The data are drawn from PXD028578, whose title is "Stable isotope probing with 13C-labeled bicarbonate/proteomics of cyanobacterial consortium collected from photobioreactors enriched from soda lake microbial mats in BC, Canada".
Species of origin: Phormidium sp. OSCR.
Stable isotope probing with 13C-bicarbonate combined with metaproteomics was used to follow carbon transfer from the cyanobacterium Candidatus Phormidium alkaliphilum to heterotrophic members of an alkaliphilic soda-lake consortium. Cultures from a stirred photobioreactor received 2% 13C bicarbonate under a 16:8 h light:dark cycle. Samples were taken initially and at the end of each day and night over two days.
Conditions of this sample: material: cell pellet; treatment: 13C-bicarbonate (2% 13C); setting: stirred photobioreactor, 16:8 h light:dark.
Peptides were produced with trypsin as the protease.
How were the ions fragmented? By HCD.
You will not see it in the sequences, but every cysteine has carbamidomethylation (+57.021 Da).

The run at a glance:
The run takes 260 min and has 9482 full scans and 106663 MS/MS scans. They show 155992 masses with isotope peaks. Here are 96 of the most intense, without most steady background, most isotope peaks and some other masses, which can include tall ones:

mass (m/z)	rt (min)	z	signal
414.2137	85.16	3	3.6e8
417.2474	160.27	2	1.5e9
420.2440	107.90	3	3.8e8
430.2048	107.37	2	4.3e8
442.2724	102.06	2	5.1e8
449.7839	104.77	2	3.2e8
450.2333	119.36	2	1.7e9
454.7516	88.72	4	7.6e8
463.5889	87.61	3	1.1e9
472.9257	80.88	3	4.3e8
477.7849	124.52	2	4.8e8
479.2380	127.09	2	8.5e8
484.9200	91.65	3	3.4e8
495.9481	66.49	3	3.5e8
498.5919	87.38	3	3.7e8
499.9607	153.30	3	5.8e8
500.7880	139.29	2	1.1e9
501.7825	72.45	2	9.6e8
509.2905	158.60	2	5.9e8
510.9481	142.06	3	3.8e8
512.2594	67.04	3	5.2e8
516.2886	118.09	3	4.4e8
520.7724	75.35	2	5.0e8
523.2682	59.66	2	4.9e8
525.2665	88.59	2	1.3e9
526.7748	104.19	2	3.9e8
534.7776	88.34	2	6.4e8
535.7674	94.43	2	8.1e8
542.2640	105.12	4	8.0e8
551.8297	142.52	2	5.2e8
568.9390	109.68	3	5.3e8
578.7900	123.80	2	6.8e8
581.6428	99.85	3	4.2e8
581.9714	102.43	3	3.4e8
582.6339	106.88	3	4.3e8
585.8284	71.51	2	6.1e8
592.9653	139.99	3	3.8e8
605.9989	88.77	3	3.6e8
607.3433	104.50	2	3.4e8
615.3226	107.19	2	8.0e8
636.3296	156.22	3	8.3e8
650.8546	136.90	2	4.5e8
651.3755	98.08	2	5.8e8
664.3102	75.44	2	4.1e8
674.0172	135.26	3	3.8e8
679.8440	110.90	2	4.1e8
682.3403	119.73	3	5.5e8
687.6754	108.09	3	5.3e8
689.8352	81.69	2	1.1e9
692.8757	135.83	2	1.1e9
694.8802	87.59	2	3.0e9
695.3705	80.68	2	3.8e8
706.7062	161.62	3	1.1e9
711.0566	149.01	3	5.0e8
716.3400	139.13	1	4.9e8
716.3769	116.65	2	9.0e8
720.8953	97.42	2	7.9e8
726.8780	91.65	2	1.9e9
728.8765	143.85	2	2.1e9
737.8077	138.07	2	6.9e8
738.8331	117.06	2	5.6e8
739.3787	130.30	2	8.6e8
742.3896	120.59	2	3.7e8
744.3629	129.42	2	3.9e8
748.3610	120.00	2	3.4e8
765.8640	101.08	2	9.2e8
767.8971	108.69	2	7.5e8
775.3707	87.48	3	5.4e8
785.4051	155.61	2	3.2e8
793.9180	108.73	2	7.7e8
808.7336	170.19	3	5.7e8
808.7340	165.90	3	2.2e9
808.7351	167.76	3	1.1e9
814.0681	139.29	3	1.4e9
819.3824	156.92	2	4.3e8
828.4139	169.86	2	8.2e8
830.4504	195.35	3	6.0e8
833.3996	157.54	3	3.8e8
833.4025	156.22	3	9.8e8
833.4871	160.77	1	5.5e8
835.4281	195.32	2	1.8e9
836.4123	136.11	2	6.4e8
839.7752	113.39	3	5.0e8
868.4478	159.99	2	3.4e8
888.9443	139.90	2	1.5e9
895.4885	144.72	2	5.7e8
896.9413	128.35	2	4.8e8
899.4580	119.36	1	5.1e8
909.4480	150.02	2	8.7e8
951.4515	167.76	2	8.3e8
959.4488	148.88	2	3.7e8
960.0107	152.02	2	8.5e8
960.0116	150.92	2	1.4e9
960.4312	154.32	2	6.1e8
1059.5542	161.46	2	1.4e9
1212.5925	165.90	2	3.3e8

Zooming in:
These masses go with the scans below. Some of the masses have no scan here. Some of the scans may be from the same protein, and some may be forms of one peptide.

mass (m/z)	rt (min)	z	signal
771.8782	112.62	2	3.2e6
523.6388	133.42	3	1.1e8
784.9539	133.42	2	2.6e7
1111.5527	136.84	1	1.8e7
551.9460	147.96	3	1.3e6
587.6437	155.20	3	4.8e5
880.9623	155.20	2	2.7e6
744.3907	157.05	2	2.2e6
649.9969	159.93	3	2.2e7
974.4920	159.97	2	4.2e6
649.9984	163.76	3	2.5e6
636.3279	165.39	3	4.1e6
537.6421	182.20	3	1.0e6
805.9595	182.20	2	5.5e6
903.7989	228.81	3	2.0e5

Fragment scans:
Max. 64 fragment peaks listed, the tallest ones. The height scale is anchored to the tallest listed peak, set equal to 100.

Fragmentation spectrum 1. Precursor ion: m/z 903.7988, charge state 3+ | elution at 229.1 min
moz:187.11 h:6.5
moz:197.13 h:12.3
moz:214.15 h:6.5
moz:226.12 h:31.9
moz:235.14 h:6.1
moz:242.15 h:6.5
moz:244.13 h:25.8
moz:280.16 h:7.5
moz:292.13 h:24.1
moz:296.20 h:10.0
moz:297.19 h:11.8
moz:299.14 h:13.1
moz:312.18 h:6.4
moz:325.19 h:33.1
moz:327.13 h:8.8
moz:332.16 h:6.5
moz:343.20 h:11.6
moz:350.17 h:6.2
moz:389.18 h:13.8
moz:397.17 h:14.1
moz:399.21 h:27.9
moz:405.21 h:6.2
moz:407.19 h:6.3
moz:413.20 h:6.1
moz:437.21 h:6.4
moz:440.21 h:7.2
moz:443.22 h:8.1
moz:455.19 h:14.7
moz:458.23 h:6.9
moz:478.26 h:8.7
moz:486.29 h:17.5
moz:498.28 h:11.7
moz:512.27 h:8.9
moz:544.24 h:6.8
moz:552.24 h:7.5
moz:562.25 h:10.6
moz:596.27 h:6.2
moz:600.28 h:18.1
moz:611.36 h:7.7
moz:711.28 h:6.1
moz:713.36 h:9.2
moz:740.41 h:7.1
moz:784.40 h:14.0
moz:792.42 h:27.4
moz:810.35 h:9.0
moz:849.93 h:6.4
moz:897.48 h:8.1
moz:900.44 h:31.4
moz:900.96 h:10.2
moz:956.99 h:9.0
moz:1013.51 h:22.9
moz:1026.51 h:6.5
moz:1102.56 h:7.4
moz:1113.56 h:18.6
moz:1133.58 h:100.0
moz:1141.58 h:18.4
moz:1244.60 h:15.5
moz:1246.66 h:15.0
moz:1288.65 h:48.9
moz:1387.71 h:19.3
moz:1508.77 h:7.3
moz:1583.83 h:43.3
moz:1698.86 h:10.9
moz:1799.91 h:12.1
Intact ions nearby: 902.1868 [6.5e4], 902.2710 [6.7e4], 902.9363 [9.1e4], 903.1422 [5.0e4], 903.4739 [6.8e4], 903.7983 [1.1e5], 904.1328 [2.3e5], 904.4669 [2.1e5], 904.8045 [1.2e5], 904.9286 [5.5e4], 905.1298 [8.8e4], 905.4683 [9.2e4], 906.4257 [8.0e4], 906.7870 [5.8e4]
Candidates, best first:
1) GVSVYYQITDPVVFQLCELVSHR (prob. 99%)
Marked peaks:
312.18 y2+ +HR
399.21 y3+ +S
498.28 y4+ +V
611.36 y5+ +L
740.41 y6+ +E
900.44 y7+ +C
1013.51 y8+ +L
1141.58 y9+ +Q
1288.65 y10+ +F
1387.71 y11+ +V
1583.83 y13+ +PV
792.42 y13++
1698.86 y14+ +D
849.93 y14++
1799.91 y15+ +T
956.99 y16++ +I
1102.56 y18++ +YQ
244.13 b3+ +GVS
343.20 b4+ +V
226.12 b3-H2O+
325.19 b4-H2O+
187.11 int VS
197.13 int PV
214.15 int QI-CO
242.15 int QI
292.13 int YQ
296.20 int PVV
299.14 int YY-CO
327.13 int YY
332.16 int SVY-H2O
350.17 int SVY
405.21 int YQI
413.20 int TDPV
458.23 int QITD

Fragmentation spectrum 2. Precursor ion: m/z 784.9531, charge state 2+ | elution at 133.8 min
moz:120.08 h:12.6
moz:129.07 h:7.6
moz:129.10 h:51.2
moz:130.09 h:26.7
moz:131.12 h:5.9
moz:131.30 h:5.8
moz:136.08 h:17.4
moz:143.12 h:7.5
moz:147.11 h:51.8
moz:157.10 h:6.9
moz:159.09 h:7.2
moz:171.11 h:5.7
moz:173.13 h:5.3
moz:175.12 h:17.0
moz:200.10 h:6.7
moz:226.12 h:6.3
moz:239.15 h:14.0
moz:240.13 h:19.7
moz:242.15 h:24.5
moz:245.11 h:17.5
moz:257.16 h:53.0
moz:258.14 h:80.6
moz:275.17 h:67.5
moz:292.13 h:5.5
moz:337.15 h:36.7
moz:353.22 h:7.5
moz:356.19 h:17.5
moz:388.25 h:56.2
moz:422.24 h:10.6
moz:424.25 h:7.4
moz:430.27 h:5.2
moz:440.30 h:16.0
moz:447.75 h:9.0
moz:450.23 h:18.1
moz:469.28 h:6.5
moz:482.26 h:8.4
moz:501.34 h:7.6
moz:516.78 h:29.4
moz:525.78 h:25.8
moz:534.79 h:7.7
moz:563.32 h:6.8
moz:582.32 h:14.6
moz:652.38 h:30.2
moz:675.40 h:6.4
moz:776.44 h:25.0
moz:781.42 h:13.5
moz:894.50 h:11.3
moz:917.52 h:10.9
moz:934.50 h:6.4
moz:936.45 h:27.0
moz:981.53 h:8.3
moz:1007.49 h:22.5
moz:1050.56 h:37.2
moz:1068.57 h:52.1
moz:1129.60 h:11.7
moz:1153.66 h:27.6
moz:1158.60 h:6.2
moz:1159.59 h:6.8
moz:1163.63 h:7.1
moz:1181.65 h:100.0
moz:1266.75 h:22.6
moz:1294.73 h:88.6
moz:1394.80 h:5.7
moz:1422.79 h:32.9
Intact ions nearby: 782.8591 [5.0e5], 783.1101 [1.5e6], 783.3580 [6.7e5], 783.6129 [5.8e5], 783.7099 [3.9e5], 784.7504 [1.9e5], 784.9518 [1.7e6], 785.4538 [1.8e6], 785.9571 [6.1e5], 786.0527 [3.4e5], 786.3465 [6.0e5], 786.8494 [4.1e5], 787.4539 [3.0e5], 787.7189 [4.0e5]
Candidates, best first:
1) VAIRPDEISSIIQK (prob. 99%)
Marked peaks:
147.11 y1+ +K
275.17 y2+ +Q
388.25 y3+ +I
501.34 y4+ +I
675.40 y6+ +SS
917.52 y8+ +EI
516.78 y9++ +D
1129.60 y10+ +P
171.11 b2+ +VA
440.30 b4+ +IR
652.38 b6+ +PD
781.42 b7+ +E
894.50 b8+ +I
447.75 b8++
981.53 b9+ +S
1068.57 b10+ +S
534.79 b10++
1181.65 b11+ +I
1294.73 b12+ +I
1422.79 b13+ +Q
129.10 y1-H2O+
130.09 y1-NH3+
257.16 y2-H2O+
258.14 y2-NH3+
482.26 b9-H2O++
1050.56 b10-H2O+
525.78 b10-H2O++
1163.63 b11-H2O+
582.32 b11-H2O++
143.12 a2+
1153.66 a11+
1266.75 a12+
1394.80 a13+
776.44 parent-NH3++
242.15 int IQ

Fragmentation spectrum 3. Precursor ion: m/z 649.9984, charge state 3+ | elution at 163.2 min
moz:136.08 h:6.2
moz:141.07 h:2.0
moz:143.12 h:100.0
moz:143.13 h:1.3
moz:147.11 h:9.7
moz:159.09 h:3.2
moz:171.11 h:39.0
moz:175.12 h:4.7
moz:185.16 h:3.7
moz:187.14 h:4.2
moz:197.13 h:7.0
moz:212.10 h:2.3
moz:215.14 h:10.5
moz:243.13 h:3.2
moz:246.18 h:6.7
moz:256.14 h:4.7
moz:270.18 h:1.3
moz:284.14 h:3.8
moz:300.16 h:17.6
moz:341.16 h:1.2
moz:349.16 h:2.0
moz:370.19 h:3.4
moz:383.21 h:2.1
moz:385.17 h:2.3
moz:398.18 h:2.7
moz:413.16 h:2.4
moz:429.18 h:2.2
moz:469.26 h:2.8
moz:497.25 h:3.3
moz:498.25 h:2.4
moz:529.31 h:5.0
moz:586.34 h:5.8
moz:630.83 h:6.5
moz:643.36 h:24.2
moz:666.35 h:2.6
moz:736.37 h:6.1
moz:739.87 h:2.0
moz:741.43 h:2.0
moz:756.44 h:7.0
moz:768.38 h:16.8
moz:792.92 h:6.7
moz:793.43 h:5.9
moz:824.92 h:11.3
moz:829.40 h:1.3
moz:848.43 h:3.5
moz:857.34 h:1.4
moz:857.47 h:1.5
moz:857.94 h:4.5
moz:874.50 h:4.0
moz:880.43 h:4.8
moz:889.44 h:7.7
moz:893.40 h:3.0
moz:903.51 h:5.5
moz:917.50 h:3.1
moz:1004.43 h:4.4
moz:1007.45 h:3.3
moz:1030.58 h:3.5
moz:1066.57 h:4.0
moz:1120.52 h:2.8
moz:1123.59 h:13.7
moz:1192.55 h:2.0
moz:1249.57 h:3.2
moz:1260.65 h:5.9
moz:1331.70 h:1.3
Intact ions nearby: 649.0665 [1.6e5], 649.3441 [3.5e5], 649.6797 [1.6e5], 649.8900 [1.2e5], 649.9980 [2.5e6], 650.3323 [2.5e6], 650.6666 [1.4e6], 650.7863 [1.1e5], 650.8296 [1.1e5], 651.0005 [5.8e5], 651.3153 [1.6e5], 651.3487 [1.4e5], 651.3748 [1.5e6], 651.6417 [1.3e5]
Candidates, best first:
1) LEIGM[Oxidation]AHGYFIGNPWVK (prob. 50%)
Marked peaks:
147.11 y1+ +K
246.18 y2+ +V
529.31 y4+ +PW
643.36 y5+ +N
1123.59 y9+
243.13 b2+ +LE
768.38 b7+
215.14 a2+
300.16 int EIG
383.21 int PWV
398.18 int NPW
413.16 int GM[Oxidation]AH
497.25 int NPWV
136.08 immonium Y
159.09 immonium W

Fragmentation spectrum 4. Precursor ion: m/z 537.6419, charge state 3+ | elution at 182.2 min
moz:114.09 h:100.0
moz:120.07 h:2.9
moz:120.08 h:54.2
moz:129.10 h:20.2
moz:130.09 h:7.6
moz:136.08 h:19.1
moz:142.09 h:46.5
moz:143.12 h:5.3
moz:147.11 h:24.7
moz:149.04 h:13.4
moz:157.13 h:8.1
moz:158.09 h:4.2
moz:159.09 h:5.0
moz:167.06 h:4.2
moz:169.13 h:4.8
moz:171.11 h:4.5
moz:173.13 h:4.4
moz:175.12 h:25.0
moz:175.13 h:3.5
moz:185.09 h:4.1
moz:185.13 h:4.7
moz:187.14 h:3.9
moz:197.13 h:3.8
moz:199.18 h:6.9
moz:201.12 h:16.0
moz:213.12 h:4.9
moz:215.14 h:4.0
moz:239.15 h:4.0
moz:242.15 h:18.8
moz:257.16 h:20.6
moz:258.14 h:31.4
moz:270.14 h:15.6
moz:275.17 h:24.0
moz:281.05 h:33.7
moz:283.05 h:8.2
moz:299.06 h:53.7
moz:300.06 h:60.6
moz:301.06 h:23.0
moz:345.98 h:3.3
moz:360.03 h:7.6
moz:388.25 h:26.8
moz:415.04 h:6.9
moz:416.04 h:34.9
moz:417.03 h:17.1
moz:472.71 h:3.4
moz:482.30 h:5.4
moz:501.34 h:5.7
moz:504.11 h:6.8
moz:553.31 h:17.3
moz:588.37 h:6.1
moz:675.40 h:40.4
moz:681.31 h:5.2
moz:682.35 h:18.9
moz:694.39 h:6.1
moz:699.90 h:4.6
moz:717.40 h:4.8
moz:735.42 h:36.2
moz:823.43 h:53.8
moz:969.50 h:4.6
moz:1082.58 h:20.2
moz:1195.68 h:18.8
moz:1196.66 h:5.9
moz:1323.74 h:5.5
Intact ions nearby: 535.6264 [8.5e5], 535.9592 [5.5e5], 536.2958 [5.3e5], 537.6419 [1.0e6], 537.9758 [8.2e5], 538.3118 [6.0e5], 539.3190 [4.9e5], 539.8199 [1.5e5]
Relative to scan 2, the neutral mass is about 42.01 Da heavier. Recurring here: that scan's y1+, y2+, y3+, y4+ and y6+. Moved by the same mass: scan 2's b2+ to 213.12, b6+ to 694.39, b7+ to 823.43.
Candidates, best first:
1) [Acetyl]-VAIRPDEISSIIQK (prob. 99%)
Marked peaks:
147.11 y1+ +K
275.17 y2+ +Q
388.25 y3+ +I
501.34 y4+ +I
588.37 y5+ +S
675.40 y6+ +S
699.90 y12++
735.42 y13++ +A
142.09 b1+ +[Acetyl]-V
213.12 b2+ +A
694.39 b6+
823.43 b7+ +E
129.10 y1-H2O+
130.09 y1-NH3+
257.16 y2-H2O+
258.14 y2-NH3+
114.09 a1+
185.13 a2+
173.13 int IS-CO
201.12 int IS
242.15 int IQ

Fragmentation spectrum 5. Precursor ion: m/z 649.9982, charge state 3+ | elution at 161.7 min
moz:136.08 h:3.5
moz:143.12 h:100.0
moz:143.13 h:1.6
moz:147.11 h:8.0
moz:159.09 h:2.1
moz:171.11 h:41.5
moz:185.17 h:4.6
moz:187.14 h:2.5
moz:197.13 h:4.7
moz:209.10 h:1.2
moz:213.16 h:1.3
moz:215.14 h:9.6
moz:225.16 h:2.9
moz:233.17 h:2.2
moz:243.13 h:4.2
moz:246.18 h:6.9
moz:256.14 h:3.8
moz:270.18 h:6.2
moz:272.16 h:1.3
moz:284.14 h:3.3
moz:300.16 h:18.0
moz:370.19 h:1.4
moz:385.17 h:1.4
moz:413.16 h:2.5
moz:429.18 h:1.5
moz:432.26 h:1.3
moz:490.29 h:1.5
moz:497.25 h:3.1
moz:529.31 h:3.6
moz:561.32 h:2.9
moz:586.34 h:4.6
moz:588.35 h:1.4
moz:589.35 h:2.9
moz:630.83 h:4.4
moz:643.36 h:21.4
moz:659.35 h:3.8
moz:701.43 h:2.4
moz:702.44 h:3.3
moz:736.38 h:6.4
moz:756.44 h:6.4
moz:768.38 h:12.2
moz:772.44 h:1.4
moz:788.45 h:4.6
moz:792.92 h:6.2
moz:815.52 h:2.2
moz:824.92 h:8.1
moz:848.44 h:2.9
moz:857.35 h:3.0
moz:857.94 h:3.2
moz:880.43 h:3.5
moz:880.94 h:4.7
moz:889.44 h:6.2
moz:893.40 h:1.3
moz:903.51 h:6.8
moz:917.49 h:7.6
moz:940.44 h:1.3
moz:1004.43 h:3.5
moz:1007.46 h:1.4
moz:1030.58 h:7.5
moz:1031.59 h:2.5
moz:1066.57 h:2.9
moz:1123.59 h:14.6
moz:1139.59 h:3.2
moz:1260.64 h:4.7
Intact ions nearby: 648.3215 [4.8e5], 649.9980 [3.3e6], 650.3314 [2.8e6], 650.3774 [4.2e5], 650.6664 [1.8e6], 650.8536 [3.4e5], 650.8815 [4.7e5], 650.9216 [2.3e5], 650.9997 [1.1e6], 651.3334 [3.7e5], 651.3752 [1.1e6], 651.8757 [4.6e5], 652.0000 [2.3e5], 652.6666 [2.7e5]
Candidates, best first:
1) LEIGM[Oxidation]AHGYFIGNPWVK (prob. 95%)
Marked peaks:
147.11 y1+ +K
246.18 y2+ +V
432.26 y3+ +W
529.31 y4+ +P
643.36 y5+ +N
1123.59 y9+
243.13 b2+ +LE
768.38 b7+
215.14 a2+
300.16 int EIG
413.16 int GM[Oxidation]AH
497.25 int NPWV
136.08 immonium Y
159.09 immonium W

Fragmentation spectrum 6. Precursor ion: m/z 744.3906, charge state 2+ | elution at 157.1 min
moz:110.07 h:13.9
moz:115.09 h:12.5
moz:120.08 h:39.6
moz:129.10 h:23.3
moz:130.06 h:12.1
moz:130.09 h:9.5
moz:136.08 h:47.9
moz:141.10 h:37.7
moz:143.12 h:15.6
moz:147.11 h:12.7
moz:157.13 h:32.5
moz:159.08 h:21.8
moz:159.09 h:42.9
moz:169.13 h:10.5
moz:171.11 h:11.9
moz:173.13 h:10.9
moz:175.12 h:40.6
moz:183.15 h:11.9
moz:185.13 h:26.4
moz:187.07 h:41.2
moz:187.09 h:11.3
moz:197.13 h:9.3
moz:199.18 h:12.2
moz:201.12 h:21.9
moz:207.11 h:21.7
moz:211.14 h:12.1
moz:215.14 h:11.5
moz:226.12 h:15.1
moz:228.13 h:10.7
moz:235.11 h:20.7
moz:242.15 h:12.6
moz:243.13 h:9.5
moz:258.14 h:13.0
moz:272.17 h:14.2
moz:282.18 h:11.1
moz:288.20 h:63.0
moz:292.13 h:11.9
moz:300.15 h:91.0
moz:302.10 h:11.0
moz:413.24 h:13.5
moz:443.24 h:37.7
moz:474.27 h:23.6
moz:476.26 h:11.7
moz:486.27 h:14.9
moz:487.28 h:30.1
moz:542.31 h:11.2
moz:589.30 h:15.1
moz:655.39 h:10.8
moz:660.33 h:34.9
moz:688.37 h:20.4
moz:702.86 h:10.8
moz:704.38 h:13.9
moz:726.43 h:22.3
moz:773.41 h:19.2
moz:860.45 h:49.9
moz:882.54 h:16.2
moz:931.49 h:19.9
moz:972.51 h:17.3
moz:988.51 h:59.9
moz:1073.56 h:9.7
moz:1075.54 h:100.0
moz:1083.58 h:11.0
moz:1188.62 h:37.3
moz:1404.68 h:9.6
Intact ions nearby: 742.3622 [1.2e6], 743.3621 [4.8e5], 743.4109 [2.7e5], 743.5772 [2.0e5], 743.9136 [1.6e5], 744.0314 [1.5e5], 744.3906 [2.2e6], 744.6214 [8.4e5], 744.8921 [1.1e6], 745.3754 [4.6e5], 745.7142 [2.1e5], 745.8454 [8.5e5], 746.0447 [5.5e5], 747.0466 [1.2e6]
Candidates, best first:
1) DAILSGASLADADLR (prob. 99%)
Marked peaks:
175.12 y1+ +R
288.20 y2+ +L
474.27 y4+ +AD
589.30 y5+ +D
660.33 y6+ +A
773.41 y7+ +L
860.45 y8+ +S
931.49 y9+ +A
988.51 y10+ +G
1075.54 y11+ +S
1188.62 y12+ +L
187.07 b2+ +DA
300.15 b3+ +I
413.24 b4+ +L
159.08 a2+
157.13 int AI-CO
173.13 int LS-CO
185.13 int AI
201.12 int LS
258.14 int LSG
302.10 int DAD

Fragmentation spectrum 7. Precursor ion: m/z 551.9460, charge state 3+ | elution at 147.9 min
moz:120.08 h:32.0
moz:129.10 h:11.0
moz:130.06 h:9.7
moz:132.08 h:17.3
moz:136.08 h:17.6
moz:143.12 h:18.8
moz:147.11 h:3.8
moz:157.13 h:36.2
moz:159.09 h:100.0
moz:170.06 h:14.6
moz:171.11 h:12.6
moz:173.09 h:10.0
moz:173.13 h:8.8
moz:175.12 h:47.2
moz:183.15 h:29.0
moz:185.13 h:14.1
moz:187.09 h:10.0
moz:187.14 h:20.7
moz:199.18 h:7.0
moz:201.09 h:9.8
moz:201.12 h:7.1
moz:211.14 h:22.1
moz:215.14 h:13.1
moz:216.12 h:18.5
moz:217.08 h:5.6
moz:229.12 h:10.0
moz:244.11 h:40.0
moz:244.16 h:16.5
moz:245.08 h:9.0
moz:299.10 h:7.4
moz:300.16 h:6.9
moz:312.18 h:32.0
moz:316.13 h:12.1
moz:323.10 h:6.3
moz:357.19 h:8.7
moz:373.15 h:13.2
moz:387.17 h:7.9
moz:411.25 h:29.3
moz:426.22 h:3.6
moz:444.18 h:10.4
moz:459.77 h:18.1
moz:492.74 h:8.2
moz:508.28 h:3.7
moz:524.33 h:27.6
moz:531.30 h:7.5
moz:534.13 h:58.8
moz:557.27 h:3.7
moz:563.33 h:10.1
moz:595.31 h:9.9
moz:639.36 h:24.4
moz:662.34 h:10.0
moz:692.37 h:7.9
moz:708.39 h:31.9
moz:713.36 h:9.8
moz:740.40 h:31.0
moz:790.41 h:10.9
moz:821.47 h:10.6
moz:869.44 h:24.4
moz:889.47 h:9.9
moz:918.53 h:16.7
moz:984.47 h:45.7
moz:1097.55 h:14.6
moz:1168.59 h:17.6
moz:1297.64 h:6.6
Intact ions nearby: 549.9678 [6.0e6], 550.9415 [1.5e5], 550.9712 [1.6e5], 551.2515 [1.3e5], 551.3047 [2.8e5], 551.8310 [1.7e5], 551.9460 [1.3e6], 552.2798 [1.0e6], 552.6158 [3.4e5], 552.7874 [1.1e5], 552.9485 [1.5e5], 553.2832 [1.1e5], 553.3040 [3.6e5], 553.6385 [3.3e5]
Candidates, best first:
1) LGWEALDETDLVHR (prob. 99%)
Marked peaks:
175.12 y1+ +R
312.18 y2+ +H
411.25 y3+ +V
524.33 y4+ +L
639.36 y5+ +D
740.40 y6+ +T
869.44 y7+ +E
984.47 y8+ +D
492.74 y8++
1097.55 y9+ +L
1168.59 y10+ +A
1297.64 y11+ +E
171.11 b2+ +LG
357.19 b3+ +W
557.27 b5+ +EA
426.22 y7-H2O++
143.12 a2+
157.13 int AL-CO
173.09 int EA-CO
185.13 int AL
201.09 int EA
201.12 int LD-CO
217.08 int TD
229.12 int LD
244.11 int GW
245.08 int DE
300.16 int ALD
316.13 int WE
373.15 int GWE
387.17 int WEA
444.18 int GWEA
159.09 immonium W

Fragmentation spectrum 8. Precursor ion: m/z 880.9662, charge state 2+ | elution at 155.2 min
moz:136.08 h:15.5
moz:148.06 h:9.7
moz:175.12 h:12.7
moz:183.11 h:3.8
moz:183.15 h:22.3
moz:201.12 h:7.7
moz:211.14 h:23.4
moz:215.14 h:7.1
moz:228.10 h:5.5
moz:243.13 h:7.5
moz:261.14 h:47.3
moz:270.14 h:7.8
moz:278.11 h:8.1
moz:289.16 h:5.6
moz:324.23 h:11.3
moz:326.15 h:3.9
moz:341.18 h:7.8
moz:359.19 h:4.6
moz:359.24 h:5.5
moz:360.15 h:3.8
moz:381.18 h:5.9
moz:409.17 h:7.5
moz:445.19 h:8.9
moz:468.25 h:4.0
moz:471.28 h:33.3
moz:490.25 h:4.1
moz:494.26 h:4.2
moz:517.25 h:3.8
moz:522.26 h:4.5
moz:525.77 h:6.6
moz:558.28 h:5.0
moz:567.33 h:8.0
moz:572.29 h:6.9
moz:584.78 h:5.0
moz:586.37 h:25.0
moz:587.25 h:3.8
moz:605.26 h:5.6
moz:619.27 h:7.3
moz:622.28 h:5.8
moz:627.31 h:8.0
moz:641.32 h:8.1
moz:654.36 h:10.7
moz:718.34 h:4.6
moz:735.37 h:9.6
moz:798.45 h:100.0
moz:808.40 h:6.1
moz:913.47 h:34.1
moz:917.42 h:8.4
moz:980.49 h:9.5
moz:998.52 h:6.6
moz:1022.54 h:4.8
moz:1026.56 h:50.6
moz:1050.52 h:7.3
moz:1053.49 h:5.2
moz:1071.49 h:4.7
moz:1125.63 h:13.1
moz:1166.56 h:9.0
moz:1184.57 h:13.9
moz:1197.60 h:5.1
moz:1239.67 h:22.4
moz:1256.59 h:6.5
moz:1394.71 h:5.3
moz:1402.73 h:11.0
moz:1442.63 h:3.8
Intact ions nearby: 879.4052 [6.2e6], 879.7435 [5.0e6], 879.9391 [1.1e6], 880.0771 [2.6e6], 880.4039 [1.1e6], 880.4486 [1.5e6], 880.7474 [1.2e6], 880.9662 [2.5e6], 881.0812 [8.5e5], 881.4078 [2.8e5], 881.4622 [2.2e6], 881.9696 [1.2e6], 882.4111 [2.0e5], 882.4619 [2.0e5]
Candidates, best first:
1) ISSAYNVLDPDAGVALR (prob. 99%)
Marked peaks:
175.12 y1+ +R
359.24 y3+ +AL
586.37 y6+ +AGV
798.45 y8+ +PD
913.47 y9+ +D
1026.56 y10+ +L
1125.63 y11+ +V
1239.67 y12+ +N
1402.73 y13+ +Y
201.12 b2+ +IS
359.19 b4+ +SA
522.26 b5+ +Y
735.37 b7+ +NV
183.11 b2-H2O+
270.14 b3-H2O+
341.18 b4-H2O+
619.27 b6-NH3+
718.34 b7-NH3+
494.26 a5+
278.11 int YN
409.17 int SSAY
136.08 immonium Y

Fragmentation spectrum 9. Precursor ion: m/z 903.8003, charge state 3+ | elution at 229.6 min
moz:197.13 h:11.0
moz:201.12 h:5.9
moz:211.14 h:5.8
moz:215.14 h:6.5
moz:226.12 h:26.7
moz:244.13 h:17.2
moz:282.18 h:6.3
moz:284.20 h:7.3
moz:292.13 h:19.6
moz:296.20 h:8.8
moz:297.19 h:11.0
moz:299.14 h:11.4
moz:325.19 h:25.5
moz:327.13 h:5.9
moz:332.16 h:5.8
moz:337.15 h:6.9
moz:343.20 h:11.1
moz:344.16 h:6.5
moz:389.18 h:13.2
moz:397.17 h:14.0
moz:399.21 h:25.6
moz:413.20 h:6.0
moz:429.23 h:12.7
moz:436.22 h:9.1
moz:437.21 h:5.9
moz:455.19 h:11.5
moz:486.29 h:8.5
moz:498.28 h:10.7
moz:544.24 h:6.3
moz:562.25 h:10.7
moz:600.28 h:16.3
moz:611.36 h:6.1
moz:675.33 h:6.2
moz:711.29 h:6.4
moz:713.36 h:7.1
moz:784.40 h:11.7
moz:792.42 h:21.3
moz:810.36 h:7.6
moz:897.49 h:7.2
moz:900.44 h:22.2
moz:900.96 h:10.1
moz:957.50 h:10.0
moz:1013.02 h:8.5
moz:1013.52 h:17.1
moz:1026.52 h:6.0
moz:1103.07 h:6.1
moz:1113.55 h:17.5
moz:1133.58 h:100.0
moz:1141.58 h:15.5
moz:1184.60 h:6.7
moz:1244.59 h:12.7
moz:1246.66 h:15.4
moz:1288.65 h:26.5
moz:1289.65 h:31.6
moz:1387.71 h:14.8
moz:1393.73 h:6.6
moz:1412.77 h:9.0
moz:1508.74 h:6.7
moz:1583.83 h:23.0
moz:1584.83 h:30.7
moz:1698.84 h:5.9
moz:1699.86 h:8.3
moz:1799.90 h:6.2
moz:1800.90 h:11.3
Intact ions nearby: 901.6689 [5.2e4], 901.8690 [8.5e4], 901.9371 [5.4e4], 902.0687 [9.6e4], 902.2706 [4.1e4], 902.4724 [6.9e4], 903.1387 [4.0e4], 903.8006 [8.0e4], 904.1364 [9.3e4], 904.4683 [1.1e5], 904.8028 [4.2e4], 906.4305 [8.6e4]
Same precursor as scan 1. The peaks in common include that scan's y8+, y9+, y10+, y11+, y13+, y13++, y14+ and y15+.
Candidates, best first:
1) GVSVYYQITDPVVFQLCELVSHR (prob. 90%)
Marked peaks:
399.21 y3+ +SHR
498.28 y4+ +V
611.36 y5+ +L
900.44 y7+ +CE
1013.52 y8+ +L
1141.58 y9+ +Q
1288.65 y10+ +F
1387.71 y11+ +V
1583.83 y13+ +PV
792.42 y13++
1698.84 y14+ +D
1799.90 y15+ +T
244.13 b3+ +GVS
343.20 b4+ +V
226.12 b3-H2O+
325.19 b4-H2O+
296.20 int PVV
413.20 int TDPV
429.23 int ELVS
455.19 int YYQ
1289.65 y10+ isotope
1584.83 y13+ isotope
1699.86 y14+ isotope
1800.90 y15+ isotope

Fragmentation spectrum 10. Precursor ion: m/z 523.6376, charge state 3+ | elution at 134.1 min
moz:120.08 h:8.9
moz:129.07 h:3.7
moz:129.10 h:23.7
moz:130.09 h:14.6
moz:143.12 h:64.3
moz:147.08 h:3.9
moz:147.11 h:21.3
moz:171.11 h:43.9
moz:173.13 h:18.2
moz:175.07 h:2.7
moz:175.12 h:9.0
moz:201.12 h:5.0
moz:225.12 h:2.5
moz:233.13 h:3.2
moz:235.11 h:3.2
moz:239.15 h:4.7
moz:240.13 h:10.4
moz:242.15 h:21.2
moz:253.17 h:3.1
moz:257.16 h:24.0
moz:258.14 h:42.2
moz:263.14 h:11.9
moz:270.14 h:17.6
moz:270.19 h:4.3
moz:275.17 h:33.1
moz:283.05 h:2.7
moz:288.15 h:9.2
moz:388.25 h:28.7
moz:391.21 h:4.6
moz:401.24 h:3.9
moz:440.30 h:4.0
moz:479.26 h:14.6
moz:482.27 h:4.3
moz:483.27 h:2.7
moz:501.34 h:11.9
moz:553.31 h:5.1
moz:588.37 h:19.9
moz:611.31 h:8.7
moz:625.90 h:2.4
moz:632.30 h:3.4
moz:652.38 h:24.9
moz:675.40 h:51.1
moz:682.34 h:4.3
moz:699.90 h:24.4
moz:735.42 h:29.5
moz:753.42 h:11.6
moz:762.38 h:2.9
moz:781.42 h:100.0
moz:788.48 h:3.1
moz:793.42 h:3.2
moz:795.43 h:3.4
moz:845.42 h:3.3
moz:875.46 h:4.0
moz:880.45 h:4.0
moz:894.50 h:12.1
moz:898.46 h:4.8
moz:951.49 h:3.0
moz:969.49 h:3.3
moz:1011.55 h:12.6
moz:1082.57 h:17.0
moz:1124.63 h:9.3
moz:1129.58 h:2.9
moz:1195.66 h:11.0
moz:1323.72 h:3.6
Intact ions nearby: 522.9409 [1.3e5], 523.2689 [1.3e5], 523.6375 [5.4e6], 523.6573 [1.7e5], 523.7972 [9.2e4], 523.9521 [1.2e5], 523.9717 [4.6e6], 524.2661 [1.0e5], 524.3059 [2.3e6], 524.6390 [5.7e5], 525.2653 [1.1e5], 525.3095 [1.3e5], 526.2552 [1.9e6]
Same neutral mass as scan 2, in a different charge state and at about the same time. The peaks in common include that scan's b6+, b7+, b8+, y1+, y2+, y3+, y4+ and y6+.
Candidates, best first:
1) VAIRPDEISSIIQK (prob. 99%)
Marked peaks:
147.11 y1+ +K
275.17 y2+ +Q
388.25 y3+ +I
501.34 y4+ +I
588.37 y5+ +S
675.40 y6+ +S
788.48 y7+ +I
699.90 y12++
735.42 y13++ +A
171.11 b2+ +VA
440.30 b4+ +IR
652.38 b6+ +PD
781.42 b7+ +E
391.21 b7++
894.50 b8+ +I
129.10 y1-H2O+
130.09 y1-NH3+
257.16 y2-H2O+
258.14 y2-NH3+
143.12 a2+
753.42 a7+
147.08 int SS-CO
173.13 int IS-CO
175.07 int SS
201.12 int IS
242.15 int IQ
270.14 int ISS-H2O
270.19 int IR
288.15 int ISS
401.24 int ISSI
482.27 int IRPD

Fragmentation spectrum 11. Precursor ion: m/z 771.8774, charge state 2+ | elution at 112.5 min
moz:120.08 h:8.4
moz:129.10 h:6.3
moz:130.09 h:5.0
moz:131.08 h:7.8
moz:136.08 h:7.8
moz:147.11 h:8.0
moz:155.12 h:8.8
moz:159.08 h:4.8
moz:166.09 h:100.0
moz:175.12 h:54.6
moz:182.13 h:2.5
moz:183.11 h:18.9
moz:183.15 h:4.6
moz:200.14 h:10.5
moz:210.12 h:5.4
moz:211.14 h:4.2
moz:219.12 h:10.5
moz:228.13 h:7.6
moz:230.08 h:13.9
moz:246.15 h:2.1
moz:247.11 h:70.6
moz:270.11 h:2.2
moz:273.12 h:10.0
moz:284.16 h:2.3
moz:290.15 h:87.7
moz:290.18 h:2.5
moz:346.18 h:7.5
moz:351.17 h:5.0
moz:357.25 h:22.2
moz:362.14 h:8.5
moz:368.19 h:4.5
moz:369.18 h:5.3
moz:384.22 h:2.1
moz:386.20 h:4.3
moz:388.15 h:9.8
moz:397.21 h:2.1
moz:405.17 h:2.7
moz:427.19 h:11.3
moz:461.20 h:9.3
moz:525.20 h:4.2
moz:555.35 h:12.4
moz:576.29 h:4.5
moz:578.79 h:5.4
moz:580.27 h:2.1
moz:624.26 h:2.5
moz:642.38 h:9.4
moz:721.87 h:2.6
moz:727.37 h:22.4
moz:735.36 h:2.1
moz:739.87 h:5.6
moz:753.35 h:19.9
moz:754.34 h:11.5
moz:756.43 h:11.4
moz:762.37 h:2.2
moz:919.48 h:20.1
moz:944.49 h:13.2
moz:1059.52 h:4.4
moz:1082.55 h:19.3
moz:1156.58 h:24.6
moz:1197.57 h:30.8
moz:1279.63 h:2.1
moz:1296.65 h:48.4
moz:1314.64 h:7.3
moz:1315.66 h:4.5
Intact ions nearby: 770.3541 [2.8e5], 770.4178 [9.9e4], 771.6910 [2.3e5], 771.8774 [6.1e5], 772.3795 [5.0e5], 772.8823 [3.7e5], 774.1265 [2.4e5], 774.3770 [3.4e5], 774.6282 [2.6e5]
Candidates, best first:
1) VM[Oxidation]VDYYNSPTPLK (prob. 99%)
Marked peaks:
147.11 y1+ +K
357.25 y3+ +PL
555.35 y5+ +PT
642.38 y6+ +S
756.43 y7+ +N
919.48 y8+ +Y
1082.55 y9+ +Y
1197.57 y10+ +D
1296.65 y11+ +V
247.11 b2+ +VM[Oxidation]
346.18 b3+ +V
461.20 b4+ +D
624.26 b5+ +Y
129.10 y1-H2O+
130.09 y1-NH3+
1279.63 y11-NH3+
183.11 b2-CH4SO+
397.21 b4-CH4SO+
219.12 a2+
739.87 parent-CH4SO++
362.14 int M[Oxidation]VD
525.20 int M[Oxidation]VDY
136.08 immonium Y

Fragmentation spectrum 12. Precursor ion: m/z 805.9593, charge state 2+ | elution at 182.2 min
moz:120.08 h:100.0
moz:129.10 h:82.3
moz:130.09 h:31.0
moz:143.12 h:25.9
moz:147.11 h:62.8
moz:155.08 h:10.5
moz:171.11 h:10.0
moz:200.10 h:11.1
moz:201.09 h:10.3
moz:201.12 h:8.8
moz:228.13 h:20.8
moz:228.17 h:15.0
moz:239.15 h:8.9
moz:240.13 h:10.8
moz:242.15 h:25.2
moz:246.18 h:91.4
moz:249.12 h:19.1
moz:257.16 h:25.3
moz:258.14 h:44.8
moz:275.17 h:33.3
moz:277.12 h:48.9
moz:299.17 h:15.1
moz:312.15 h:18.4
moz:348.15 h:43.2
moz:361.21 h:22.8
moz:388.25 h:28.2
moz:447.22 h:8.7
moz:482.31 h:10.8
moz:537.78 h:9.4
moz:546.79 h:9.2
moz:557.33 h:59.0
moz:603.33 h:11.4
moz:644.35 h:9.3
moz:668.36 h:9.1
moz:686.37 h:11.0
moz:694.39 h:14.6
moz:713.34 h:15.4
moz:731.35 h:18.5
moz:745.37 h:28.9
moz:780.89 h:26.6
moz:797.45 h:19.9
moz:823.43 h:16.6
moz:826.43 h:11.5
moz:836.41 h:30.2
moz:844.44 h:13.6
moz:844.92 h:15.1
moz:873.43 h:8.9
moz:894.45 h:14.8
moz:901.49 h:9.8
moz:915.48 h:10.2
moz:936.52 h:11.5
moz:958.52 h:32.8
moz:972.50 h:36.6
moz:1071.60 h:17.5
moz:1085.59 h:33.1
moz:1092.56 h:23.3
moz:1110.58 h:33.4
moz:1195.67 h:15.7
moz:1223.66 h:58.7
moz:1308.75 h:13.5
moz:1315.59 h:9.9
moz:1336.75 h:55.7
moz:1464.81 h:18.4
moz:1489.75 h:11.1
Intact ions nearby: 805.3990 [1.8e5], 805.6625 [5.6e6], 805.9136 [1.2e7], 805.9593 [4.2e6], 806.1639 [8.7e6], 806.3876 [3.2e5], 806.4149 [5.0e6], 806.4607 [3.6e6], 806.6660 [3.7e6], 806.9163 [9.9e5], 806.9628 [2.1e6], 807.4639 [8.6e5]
Same neutral mass as scan 4, in a different charge state and at about the same time. The peaks in common include that scan's b6+, b7+, y1+, y2+ and y3+.
Candidates, best first:
1) [Acetyl]-VAIRPDEISSIIQK (prob. 99%)
Marked peaks:
147.11 y1+ +K
275.17 y2+ +Q
388.25 y3+ +I
482.31 b4+
694.39 b6+ +PD
823.43 b7+ +E
936.52 b8+ +I
1110.58 b10+ +SS
1223.66 b11+ +I
1336.75 b12+ +I
1464.81 b13+ +Q
129.10 y1-H2O+
130.09 y1-NH3+
257.16 y2-H2O+
258.14 y2-NH3+
1092.56 b10-H2O+
546.79 b10-H2O++
603.33 b11-H2O++
1195.67 a11+
1308.75 a12+
797.45 parent-NH3++

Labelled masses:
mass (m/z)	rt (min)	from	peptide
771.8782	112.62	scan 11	VM[Oxidation]VDYYNSPTPLK
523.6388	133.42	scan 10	VAIRPDEISSIIQK
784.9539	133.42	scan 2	VAIRPDEISSIIQK
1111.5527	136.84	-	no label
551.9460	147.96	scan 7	LGWEALDETDLVHR
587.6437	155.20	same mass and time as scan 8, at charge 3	ISSAYNVLDPDAGVALR
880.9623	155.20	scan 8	ISSAYNVLDPDAGVALR
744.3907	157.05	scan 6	DAILSGASLADADLR
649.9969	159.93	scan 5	LEIGM[Oxidation]AHGYFIGNPWVK
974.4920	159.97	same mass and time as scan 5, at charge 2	LEIGM[Oxidation]AHGYFIGNPWVK
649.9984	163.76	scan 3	LEIGM[Oxidation]AHGYFIGNPWVK (uncertain)
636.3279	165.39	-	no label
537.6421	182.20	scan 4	[Acetyl]-VAIRPDEISSIIQK
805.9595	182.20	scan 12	[Acetyl]-VAIRPDEISSIIQK
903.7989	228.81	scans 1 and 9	GVSVYYQITDPVVFQLCELVSHR